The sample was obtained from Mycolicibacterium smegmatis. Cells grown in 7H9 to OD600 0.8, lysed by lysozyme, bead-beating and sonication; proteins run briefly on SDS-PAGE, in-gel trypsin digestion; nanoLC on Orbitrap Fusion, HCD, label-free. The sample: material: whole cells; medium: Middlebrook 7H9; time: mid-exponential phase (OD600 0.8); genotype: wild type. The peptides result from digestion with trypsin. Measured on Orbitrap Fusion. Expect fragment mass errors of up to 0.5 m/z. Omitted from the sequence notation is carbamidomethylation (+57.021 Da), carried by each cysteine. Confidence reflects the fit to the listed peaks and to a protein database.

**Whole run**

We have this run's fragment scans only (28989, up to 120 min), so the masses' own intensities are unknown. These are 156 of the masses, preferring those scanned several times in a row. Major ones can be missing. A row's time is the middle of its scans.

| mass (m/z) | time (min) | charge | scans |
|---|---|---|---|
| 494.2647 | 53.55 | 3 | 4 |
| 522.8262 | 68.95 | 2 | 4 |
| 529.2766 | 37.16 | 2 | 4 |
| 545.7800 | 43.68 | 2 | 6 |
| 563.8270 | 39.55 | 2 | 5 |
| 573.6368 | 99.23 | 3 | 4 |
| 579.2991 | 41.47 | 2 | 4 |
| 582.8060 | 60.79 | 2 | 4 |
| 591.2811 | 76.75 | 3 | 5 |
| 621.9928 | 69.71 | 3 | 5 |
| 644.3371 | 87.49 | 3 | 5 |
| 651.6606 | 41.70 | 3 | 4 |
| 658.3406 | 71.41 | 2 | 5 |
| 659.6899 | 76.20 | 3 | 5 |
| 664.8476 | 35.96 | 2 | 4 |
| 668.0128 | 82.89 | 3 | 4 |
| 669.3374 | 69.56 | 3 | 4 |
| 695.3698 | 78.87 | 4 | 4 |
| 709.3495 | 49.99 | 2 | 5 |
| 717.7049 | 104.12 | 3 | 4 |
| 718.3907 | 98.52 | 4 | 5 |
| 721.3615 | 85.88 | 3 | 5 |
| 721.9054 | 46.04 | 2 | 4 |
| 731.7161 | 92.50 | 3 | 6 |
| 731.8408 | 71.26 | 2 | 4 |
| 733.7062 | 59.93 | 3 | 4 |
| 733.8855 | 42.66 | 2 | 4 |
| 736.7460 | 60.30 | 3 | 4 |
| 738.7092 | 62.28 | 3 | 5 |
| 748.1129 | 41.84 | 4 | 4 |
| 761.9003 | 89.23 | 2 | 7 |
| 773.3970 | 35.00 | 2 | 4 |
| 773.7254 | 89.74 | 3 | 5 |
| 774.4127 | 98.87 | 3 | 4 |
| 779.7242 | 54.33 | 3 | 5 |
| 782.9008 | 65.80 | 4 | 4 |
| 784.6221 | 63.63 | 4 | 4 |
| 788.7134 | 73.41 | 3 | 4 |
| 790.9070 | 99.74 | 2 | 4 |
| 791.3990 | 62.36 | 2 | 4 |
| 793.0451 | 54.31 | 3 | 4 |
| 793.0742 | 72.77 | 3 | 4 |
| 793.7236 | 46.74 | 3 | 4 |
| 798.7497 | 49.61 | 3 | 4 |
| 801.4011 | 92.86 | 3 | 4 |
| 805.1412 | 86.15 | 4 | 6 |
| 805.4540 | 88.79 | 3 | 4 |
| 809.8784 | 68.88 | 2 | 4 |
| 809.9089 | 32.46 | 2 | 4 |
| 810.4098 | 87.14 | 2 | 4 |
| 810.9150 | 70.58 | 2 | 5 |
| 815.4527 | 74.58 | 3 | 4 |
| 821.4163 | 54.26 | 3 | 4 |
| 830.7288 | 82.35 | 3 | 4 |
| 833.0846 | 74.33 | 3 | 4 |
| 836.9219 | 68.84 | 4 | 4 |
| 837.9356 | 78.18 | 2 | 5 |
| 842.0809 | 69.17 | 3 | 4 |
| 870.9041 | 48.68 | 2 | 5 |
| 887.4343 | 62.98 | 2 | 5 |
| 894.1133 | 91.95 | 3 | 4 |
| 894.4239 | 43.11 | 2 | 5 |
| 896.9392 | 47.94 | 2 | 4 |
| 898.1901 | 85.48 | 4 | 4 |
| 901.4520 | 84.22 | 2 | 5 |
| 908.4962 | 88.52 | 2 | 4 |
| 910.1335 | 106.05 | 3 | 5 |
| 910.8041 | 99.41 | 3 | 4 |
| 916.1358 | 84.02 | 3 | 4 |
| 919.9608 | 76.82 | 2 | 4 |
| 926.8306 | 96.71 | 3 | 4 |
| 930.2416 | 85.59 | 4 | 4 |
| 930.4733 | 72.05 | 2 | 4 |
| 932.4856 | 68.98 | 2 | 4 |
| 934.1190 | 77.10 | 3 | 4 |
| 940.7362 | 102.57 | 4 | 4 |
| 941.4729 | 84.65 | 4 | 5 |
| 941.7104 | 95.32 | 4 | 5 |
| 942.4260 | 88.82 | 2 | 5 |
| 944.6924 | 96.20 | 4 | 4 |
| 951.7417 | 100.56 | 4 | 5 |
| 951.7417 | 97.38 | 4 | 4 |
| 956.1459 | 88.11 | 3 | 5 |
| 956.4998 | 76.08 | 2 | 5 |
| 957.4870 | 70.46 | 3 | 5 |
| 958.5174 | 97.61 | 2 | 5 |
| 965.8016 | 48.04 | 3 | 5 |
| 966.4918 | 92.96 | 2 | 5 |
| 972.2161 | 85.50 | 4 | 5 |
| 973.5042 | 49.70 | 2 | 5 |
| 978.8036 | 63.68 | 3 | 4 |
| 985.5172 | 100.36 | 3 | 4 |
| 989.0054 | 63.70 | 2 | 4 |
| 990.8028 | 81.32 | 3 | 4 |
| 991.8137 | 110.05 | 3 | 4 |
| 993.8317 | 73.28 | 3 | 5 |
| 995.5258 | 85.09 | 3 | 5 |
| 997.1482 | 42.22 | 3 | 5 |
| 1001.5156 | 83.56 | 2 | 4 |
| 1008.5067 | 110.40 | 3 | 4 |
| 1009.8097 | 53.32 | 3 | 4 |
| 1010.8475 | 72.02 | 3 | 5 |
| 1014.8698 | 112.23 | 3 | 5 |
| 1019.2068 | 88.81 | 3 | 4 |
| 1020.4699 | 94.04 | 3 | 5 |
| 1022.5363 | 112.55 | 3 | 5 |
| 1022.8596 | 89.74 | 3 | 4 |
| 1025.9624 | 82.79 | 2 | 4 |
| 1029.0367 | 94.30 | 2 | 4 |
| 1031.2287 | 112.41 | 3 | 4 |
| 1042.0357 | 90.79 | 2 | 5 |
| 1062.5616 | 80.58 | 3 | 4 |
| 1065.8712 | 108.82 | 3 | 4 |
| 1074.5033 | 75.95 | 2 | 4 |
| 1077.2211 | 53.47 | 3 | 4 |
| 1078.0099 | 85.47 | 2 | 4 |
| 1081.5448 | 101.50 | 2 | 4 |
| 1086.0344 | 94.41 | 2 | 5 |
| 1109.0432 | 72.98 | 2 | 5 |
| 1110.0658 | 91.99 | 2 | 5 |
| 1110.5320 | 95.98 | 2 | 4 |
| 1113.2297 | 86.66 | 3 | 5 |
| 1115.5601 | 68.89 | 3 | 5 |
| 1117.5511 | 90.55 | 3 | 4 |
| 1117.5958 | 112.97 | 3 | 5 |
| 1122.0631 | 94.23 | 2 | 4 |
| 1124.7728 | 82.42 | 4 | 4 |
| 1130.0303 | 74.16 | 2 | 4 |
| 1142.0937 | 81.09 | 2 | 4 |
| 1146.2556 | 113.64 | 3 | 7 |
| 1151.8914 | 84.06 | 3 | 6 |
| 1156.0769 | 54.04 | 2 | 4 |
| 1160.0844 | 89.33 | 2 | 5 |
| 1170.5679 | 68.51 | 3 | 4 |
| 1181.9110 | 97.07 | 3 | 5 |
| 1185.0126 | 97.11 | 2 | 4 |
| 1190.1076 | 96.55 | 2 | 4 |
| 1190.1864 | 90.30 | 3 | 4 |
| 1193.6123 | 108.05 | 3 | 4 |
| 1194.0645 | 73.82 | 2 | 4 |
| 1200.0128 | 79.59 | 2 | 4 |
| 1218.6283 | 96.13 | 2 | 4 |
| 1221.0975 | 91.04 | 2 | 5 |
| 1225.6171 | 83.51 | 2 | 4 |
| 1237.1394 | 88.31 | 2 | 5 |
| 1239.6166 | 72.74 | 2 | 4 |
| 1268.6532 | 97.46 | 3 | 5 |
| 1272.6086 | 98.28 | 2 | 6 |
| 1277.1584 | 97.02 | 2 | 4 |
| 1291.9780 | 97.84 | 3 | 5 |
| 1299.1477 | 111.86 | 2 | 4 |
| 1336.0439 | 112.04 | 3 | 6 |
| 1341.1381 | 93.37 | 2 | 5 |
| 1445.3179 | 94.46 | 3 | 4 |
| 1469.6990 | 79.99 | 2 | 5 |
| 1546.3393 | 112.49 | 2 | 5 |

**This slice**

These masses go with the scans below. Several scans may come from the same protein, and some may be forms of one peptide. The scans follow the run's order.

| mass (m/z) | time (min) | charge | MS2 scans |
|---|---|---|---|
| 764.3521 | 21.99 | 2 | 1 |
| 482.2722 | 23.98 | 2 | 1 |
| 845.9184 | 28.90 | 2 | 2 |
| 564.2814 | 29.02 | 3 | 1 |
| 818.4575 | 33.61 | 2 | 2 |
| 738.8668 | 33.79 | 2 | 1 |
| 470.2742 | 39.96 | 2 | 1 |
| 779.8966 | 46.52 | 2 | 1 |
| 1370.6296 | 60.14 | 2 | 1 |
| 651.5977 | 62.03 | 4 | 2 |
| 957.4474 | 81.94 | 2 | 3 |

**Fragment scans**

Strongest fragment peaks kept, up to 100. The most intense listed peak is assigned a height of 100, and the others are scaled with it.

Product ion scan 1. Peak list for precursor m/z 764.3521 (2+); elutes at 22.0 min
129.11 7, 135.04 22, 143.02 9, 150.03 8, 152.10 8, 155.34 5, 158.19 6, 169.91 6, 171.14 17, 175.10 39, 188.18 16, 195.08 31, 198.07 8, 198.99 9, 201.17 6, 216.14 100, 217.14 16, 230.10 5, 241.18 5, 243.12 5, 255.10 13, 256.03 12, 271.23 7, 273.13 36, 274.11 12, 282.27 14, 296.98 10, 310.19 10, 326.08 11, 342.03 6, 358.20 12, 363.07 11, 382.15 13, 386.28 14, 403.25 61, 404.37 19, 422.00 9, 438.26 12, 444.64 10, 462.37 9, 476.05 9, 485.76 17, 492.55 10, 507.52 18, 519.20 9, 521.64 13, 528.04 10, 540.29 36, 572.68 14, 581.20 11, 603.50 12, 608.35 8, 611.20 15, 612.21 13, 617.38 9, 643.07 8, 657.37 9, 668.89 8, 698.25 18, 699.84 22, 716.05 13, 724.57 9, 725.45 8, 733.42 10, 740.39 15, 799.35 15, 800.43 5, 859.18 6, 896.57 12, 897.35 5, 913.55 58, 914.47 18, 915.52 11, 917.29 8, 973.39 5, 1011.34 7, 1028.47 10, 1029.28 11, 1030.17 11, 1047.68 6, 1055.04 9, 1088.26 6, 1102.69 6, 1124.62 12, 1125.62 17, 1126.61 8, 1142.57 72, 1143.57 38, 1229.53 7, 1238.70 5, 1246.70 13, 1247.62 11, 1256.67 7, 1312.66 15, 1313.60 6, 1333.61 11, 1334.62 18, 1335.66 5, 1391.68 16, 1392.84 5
Possible identities: {"NTGINDGGTSAHPMR": 0.99}
Assignments: 158.19: y1-NH3, 175.10: y1, 188.18: a2, 198.07: b2-H2O, 216.14: b2, 255.10: b3-H2O, 273.13: b3, 358.20: a4, 386.28: b4, 403.25: y3, 404.37: y3 iso1, 540.29: y4, 611.20: y5, 698.25: y6, 799.35: y7, 800.43: y7 iso1, 913.55: y9, 914.47: y9 iso1, 917.29: b10, 1028.47: y10, 1142.57: y11, 1143.57: y11 iso1, 1238.70: y12-NH3, 1312.66: y13, 1313.60: y13 iso1

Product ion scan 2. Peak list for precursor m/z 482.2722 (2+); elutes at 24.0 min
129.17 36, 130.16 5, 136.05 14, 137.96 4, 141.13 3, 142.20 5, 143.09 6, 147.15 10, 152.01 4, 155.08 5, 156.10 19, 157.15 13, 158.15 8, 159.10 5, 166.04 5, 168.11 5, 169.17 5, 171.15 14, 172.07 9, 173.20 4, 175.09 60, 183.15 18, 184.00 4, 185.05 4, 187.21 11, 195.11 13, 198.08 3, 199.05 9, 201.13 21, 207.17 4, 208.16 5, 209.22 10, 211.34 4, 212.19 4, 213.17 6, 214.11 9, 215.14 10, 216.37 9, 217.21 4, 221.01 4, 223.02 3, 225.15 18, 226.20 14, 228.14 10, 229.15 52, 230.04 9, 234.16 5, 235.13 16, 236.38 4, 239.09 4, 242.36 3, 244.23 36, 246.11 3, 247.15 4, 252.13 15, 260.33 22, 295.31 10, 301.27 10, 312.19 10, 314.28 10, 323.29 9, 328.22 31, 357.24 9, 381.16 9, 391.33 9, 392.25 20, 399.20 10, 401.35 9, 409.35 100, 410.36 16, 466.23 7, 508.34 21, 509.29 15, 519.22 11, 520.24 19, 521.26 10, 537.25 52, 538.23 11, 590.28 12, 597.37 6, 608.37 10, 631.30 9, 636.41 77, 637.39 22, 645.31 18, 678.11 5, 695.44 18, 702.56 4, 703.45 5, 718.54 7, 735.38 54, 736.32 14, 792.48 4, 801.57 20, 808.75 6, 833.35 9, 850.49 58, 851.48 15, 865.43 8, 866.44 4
Possible identities: {"IDVVQPHR": 0.99}
Assignments: 175.09: y1, 201.13: a2, 229.15: b2, 312.19: y2, 328.22: b3, 392.25: y3-NH3, 409.35: y3, 410.36: y3 iso1, 537.25: y4, 538.23: y4 iso1, 636.41: y5, 637.39: y5 iso1, 735.38: y6, 736.32: y6 iso1, 850.49: y7, 851.48: y7 iso1

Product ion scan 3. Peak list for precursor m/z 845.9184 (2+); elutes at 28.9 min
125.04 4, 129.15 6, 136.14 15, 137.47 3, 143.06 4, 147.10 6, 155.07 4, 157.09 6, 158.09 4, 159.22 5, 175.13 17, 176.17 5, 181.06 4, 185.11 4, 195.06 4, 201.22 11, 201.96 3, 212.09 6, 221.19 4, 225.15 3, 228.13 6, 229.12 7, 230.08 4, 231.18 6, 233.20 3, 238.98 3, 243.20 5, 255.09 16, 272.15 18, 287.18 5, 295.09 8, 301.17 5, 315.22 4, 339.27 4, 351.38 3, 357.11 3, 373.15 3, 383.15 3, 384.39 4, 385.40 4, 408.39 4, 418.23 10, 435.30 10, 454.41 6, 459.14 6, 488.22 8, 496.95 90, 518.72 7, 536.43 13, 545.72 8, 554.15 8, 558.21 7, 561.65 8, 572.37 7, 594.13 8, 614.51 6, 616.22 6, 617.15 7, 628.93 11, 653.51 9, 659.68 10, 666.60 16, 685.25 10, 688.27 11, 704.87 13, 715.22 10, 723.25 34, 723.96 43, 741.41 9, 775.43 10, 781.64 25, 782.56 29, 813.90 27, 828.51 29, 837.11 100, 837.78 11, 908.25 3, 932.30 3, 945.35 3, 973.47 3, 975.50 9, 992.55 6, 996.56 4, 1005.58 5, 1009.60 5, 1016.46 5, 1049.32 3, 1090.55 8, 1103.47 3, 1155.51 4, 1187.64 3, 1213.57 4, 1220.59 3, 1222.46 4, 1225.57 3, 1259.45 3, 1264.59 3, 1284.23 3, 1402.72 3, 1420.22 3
Possible identities: {"EVGANIDRYHTYPR": 0.99}
Assignments: 136.14: imm Y, 157.09: y1-H2O, 175.13: y1, 201.22: a2, 229.12: b2, 255.09: y2-NH3, 272.15: y2, 339.27: b4-H2O, 357.11: b4, 418.23: y3-NH3, 435.30: y3, 496.95: y7^2, 536.43: y4, 628.93: b11^2, 723.25: y12-H2O^2, 781.64: y13^2, 837.11: precursor-H2O^2, 837.78: precursor-NH3^2, 975.50: y7-NH3, 992.55: y7, 1090.55: y8-NH3, 1155.51: b10, 1220.59: y9, 1402.72: b12-NH3

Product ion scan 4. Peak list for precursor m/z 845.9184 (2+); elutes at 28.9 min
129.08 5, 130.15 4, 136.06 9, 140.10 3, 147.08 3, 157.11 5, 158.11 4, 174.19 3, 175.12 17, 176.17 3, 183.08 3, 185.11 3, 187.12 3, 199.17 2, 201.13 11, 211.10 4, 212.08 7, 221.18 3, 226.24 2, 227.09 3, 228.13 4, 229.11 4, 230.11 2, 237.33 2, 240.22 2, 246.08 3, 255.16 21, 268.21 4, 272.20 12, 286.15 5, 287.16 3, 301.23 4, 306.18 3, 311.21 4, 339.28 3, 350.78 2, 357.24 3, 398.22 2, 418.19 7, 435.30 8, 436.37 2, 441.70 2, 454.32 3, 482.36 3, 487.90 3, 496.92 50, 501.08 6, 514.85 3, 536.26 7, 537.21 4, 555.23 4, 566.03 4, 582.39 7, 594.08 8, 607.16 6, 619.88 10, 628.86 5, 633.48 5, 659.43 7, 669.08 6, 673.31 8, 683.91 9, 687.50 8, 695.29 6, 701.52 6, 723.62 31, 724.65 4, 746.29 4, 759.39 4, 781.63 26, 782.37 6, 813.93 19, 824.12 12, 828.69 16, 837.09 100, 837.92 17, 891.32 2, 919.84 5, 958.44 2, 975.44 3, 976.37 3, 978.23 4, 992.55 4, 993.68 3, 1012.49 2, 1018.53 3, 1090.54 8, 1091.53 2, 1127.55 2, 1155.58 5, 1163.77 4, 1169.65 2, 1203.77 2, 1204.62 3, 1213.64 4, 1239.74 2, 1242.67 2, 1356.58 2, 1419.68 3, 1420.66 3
The same precursor as scan 3 and at about the same time. The peaks in common include that scan's b10, y1, y2, y3, y4, y7, y7^2 and y13^2.
Possible identities: {"EVGANIDRYHTYPR": 0.99}
Assignments: 136.06: imm Y, 157.11: y1-H2O, 175.12: y1, 201.13: a2, 211.10: b2-H2O, 255.16: y2-NH3, 268.21: b3-H2O, 272.20: y2, 286.15: b3, 357.24: b4, 418.19: y3-NH3, 435.30: y3, 436.37: y3 iso1, 496.92: y7^2, 536.26: y4, 619.88: b11-H2O^2, 673.31: y5, 781.63: y13^2, 837.09: precursor-H2O^2, 975.44: y7-NH3, 992.55: y7, 993.68: y7 iso1, 1018.53: b9, 1090.54: y8-NH3, 1091.53: y8-NH3 iso1, 1127.55: a10, 1155.58: b10, 1419.68: b12, 1420.66: b12 iso1

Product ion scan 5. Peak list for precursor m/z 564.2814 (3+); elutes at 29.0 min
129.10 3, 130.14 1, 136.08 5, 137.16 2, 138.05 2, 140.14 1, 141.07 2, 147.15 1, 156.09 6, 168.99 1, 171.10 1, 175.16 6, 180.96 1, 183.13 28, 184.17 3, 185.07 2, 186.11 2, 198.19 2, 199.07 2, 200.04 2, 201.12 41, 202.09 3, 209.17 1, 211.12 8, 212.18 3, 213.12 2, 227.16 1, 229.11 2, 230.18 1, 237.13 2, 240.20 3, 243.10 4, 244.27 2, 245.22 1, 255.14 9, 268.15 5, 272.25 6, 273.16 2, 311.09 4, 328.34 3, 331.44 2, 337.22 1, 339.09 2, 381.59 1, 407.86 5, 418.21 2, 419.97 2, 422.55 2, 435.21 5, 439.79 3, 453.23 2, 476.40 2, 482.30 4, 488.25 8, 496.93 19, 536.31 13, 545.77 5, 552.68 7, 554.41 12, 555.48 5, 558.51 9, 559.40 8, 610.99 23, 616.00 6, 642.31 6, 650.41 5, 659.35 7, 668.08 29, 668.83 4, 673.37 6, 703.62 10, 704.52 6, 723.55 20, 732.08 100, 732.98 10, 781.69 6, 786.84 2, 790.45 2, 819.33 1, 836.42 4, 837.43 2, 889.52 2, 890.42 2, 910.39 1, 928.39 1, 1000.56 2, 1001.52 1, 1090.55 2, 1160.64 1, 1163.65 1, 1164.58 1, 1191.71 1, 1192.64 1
The same neutral mass as scan 3, in a different charge state and at about the same time. Shared peaks include that scan's b2, y1, y2, y3, y4, y7^2 and y13^2.
Possible identities: {"EVGANIDRYHTYPR": 0.99}
Assignments: 136.08: imm Y, 175.16: y1, 201.12: a2, 211.12: b2-H2O, 229.11: b2, 255.14: y2-NH3, 268.15: b3-H2O, 272.25: y2, 418.21: y3-NH3, 435.21: y3, 453.23: b5-H2O, 496.93: y7^2, 536.31: y4, 554.41: y8^2, 558.51: precursor-H2O^3, 610.99: y9^2, 668.08: y10^2, 673.37: y5, 703.62: y11^2, 732.08: y12^2, 781.69: y13^2, 836.42: y6, 1000.56: b9-H2O, 1001.52: b9-H2O iso1

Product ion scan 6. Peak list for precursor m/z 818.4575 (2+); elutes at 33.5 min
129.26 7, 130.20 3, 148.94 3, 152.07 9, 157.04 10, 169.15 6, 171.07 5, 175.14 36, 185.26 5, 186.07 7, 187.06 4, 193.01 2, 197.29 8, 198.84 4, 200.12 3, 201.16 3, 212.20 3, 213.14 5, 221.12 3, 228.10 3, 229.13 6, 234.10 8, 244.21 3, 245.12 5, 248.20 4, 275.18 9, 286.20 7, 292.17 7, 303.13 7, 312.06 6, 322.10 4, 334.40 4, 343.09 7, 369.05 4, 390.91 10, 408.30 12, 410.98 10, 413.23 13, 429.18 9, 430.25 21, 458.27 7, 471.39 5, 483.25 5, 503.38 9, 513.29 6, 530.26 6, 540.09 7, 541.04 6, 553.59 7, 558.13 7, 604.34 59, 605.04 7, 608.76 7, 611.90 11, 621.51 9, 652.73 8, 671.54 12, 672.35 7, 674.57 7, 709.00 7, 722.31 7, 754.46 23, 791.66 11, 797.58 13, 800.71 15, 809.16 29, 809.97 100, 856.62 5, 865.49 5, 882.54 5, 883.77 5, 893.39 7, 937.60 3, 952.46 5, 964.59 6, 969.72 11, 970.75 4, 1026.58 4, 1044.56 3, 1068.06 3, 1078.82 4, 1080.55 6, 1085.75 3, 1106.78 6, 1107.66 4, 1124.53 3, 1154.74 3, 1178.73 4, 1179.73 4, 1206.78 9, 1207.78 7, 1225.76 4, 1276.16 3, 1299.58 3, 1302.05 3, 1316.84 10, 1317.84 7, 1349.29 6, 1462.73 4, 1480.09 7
Possible identities: {"RYPLHLLANQPASR": 0.99}
Assignments: 129.26: a1, 157.04: y1-H2O, 175.14: y1, 244.21: y2-H2O, 245.12: y2-NH3, 292.17: a2, 303.13: b2-NH3, 413.23: y4-NH3, 429.18: y8^2, 430.25: y4, 513.29: b4-NH3, 530.26: b4, 856.62: y8, 964.59: b8, 969.72: y9, 970.75: y9 iso1, 1078.82: b9, 1106.78: y10, 1107.66: y10 iso1, 1206.78: b10, 1207.78: b10 iso1, 1316.84: y12, 1317.84: y12 iso1

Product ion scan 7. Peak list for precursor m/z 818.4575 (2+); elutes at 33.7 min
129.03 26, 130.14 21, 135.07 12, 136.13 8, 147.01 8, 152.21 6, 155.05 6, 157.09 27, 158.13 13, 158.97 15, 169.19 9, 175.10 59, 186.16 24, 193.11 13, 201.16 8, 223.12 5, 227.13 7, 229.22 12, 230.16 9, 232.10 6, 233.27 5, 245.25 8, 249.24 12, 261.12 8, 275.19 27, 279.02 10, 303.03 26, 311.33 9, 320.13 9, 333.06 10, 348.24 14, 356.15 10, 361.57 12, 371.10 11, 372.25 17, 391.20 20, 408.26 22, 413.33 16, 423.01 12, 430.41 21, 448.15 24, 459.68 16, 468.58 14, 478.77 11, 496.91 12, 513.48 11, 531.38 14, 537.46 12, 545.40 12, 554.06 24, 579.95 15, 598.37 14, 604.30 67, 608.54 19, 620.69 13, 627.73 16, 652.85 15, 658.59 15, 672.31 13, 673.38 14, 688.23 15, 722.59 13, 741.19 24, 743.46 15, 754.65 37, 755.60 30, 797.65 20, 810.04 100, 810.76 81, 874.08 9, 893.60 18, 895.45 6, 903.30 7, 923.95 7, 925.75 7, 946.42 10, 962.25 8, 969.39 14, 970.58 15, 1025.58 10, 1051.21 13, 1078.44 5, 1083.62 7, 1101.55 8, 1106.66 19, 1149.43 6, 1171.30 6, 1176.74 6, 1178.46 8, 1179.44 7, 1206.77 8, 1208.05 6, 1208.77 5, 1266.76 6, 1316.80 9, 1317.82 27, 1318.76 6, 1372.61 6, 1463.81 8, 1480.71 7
Same precursor as scan 6 and at about the same time. The peaks in common include that scan's b9, b10, y1, y4, y10 and y12.
Possible identities: {"RYPLHLLANQPASR": 0.99}
Assignments: 129.03: a1, 157.09: y1-H2O, 175.10: y1, 245.25: y2-NH3, 320.13: b2, 333.06: y3, 372.25: y7^2, 413.33: y4-NH3, 430.41: y4, 513.48: b4-NH3, 554.06: y10^2, 604.30: b10^2, 672.31: y6, 743.46: y7, 893.60: b7, 1078.44: b9, 1106.66: y10, 1206.77: b10, 1316.80: y12

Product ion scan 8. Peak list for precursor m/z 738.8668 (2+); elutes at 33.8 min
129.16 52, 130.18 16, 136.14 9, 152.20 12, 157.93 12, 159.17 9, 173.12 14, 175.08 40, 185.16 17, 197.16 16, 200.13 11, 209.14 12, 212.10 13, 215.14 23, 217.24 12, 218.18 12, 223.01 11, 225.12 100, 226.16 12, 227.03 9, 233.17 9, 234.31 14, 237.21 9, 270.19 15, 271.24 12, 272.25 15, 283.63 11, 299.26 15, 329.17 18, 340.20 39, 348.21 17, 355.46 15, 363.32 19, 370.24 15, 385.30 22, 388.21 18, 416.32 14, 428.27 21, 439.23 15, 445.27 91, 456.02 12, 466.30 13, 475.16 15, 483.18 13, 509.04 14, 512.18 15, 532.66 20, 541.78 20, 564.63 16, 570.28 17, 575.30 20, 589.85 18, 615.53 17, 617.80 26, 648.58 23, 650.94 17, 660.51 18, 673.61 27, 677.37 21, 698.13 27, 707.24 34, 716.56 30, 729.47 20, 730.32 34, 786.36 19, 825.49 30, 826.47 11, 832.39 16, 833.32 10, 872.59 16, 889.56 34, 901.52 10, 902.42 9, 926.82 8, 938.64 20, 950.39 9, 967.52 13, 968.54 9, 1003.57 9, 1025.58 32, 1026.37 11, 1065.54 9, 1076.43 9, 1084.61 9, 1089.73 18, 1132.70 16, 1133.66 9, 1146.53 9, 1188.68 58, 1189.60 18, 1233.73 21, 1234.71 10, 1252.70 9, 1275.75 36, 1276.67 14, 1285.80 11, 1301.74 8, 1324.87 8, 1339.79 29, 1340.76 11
Possible identities: {"HSYSLGATGAIM[Oxidation]PR": 0.99}
Assignments: 136.14: imm Y, 175.08: y1, 197.16: a2, 225.12: b2, 272.25: y2, 370.24: b3-H2O, 388.21: b3, 445.27: y9^2, 475.16: b4, 570.28: b5-H2O, 660.51: y6, 716.56: b7, 730.32: precursor-H2O^2, 832.39: y8, 833.32: y8 iso1, 889.56: y9, 1089.73: y11, 1252.70: y12, 1339.79: y13, 1340.76: y13 iso1

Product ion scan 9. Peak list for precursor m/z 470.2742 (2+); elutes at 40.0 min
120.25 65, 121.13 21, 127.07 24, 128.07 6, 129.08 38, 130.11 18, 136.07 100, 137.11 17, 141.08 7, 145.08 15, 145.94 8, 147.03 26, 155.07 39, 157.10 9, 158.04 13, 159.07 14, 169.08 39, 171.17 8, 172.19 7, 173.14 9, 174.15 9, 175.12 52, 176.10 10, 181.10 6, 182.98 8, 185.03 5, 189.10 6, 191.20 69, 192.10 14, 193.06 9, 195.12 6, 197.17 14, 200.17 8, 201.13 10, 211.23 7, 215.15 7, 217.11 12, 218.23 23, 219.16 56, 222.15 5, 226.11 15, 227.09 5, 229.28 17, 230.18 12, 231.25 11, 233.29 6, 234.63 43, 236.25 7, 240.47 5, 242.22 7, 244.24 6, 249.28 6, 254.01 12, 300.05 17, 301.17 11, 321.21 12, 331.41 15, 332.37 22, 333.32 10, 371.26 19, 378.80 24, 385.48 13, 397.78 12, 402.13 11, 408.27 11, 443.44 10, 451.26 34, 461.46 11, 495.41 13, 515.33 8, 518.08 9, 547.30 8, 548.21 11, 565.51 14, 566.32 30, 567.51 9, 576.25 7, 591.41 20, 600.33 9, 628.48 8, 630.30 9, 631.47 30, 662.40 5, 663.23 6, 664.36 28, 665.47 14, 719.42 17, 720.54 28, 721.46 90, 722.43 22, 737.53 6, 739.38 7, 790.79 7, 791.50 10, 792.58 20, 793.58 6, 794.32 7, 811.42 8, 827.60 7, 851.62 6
Possible identities: {"FAGPVPPVR": 0.99}
Assignments: 157.10: y1-H2O, 175.12: y1, 191.20: a2, 201.13: b2-H2O, 219.16: b2, 234.63: y4^2, 371.26: y3, 451.26: y4-NH3, 461.46: precursor-H2O^2, 664.36: y6, 665.47: y6 iso1, 721.46: y7, 722.43: y7 iso1, 792.58: y8, 793.58: y8 iso1

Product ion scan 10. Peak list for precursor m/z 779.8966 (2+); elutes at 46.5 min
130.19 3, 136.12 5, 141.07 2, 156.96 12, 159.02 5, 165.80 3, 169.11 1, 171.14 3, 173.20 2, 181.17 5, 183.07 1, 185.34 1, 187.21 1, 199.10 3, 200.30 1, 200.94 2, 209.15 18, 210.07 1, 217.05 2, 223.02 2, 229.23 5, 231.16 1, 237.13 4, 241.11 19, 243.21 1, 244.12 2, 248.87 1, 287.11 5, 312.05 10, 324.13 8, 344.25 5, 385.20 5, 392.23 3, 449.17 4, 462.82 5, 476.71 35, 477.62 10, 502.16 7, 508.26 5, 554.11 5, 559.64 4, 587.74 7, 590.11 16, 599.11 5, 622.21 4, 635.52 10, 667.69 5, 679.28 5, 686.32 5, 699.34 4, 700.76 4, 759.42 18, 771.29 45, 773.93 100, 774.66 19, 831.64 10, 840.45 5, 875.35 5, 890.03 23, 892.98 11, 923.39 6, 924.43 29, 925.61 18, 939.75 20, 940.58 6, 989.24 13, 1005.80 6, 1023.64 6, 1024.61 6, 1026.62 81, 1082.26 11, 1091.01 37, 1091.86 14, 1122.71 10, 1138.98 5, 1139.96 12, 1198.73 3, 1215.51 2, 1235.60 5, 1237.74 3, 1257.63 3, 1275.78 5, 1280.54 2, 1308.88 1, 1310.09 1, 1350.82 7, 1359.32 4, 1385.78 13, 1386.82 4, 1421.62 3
Possible identities: {"HADIVVPSTTSFER": 0.90}
Assignments: 181.17: a2, 209.15: b2, 324.13: b3, 462.82: y8^2, 508.26: a5, 635.52: b6, 771.29: precursor-H2O^2, 924.43: y8, 925.61: y8 iso1, 1023.64: y9, 1122.71: y10, 1235.60: y11, 1237.74: b12-H2O, 1350.82: y12

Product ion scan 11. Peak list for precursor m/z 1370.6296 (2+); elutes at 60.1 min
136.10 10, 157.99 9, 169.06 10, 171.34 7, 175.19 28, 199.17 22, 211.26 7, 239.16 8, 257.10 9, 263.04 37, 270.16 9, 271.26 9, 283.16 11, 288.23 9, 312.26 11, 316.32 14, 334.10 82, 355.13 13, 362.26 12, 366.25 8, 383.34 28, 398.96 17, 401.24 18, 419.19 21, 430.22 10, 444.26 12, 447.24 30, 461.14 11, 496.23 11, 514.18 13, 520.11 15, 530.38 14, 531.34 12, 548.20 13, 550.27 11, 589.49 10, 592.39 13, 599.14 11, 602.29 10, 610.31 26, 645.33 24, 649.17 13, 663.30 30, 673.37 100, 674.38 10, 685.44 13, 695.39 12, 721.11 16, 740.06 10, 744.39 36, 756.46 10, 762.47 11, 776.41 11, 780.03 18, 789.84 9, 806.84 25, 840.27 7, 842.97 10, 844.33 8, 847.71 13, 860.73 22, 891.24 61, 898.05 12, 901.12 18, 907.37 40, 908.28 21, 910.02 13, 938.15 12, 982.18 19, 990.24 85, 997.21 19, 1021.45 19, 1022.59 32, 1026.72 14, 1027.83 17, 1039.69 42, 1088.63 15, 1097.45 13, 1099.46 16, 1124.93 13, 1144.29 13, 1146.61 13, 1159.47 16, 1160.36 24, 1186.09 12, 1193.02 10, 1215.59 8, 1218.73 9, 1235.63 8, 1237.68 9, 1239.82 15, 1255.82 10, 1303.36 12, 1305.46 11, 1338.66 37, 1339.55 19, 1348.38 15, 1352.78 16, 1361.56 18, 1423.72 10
Possible identities: {"M[Oxidation]DAITDVPTPANEPIHDYAPGSQER": 0.99}
Assignments: 136.10: imm Y, 175.19: y1, 263.04: b2, 334.10: b3, 419.19: a4, 447.24: b4, 548.20: b5, 645.33: b6-H2O, 663.30: b6, 673.37: y6, 674.38: y6 iso1, 685.44: y12^2, 744.39: y7, 762.47: b7, 891.24: y16^2, 907.37: y8, 908.28: y8 iso1, 990.24: y18^2, 1022.59: y9, 1039.69: y19^2, 1159.47: y10, 1239.82: y23^2

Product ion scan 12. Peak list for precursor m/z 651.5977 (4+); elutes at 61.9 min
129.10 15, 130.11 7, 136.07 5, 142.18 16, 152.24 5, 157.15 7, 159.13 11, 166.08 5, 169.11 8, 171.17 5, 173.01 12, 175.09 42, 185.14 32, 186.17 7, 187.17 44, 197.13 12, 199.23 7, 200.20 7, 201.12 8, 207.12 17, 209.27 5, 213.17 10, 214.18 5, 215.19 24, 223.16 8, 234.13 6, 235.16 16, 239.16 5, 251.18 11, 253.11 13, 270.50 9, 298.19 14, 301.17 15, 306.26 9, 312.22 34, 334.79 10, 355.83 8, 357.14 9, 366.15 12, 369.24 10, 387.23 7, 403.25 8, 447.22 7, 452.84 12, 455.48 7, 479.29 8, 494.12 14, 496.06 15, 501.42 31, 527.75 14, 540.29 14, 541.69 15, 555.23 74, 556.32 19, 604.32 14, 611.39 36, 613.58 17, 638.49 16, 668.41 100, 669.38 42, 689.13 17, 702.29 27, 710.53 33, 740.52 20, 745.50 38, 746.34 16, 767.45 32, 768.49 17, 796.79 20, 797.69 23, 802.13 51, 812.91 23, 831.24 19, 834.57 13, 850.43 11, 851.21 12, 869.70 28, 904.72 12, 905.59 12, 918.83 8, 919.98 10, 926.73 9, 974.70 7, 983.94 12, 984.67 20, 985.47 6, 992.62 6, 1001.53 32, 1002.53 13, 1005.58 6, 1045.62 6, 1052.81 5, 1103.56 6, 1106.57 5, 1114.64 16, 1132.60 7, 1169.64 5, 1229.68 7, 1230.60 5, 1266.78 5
Possible identities: {"LTTALHDLASTHIDLPHVIGGEHR": 0.99}
Assignments: 175.09: y1, 187.17: a2, 197.13: b2-H2O, 215.19: b2, 298.19: b3-H2O, 312.22: y2, 334.79: y6^2, 369.24: b4-H2O, 387.23: b4, 452.84: y8^2, 494.12: y13^3, 501.42: y9^2, 555.23: y5, 556.32: y5 iso1, 668.41: y6, 669.38: y6 iso1, 702.29: y19^3, 740.52: y13^2, 745.50: b14^2, 767.45: y7, 768.49: y7 iso1, 802.13: b15^2, 834.57: y15^2, 850.43: b16^2, 926.73: y17^2, 983.94: y18^2, 1001.53: y9, 1002.53: y9 iso1, 1005.58: b10-H2O, 1052.81: y19^2, 1106.57: b11-H2O, 1114.64: y10, 1229.68: y11, 1230.60: y11 iso1

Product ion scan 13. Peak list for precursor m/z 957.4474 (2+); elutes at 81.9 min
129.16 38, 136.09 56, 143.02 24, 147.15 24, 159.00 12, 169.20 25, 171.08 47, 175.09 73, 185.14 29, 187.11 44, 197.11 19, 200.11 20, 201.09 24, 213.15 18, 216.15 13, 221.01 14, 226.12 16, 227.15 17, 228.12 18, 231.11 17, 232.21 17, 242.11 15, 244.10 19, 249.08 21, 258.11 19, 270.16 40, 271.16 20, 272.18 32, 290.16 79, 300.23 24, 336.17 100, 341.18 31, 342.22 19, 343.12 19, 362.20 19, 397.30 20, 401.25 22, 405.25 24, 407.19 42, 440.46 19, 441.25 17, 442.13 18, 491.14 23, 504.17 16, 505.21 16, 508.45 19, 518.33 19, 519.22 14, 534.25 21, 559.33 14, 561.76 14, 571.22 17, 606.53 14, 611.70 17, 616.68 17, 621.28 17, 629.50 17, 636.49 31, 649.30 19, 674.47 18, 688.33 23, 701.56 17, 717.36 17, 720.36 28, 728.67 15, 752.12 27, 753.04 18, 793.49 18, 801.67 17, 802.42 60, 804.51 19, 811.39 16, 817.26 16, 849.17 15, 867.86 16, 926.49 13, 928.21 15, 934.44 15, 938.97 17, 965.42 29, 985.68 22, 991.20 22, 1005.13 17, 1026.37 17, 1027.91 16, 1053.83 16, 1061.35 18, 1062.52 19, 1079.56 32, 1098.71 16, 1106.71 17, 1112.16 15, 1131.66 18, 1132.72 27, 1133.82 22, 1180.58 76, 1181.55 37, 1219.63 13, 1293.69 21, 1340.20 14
Possible identities: {"YGDVADLTNYGGAVIDDR": 0.99}
Assignments: 175.09: y1, 221.01: b2, 272.18: y2-H2O, 290.16: y2, 336.17: b3, 405.25: y3, 407.19: a4, 518.33: y4, 621.28: b6, 688.33: y6, 802.42: y8, 965.42: y9, 1062.52: y10-NH3, 1079.56: y10, 1180.58: y11, 1181.55: y11 iso1, 1293.69: y12

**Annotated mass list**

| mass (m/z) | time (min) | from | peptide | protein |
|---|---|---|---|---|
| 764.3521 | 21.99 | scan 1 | NTGINDGGTSAHPMR | bisC |
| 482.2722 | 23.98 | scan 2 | IDVVQPHR | rocA |
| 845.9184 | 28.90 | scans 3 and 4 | EVGANIDRYHTYPR | rocA |
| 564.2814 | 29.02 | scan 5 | EVGANIDRYHTYPR | rocA |
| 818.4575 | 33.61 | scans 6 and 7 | RYPLHLLANQPASR | bisC |
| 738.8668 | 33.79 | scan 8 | HSYSLGATGAIM[Oxidation]PR | bisC |
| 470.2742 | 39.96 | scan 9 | FAGPVPPVR | bisC |
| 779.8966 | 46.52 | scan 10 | HADIVVPSTTSFER | bisC |
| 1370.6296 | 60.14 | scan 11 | M[Oxidation]DAITDVPTPANEPIHDYAPGSQER | rocA |
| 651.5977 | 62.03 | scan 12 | LTTALHDLASTHIDLPHVIGGEHR | rocA |
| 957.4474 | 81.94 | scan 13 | YGDVADLTNYGGAVIDDR | rocA |

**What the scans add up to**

- Scans 1, 6, 7, 8, 9 and 10: 5 peptides of Biotin sulfoxide reductase bisC (Molybdopterin oxidoreductase) (bisC, I7G9A9). These scans cover residues 140-153, 188-202, 454-467, 614-627 and 744-752 of its 763 residues.
- Scans 2, 3, 4, 5, 11, 12 and 13: 5 peptides of L-glutamate gamma-semialdehyde dehydrogenase (rocA, I7GET1). These scans cover residues 1-25, 28-51, 58-65, 276-289 and 356-373 of its 542 residues.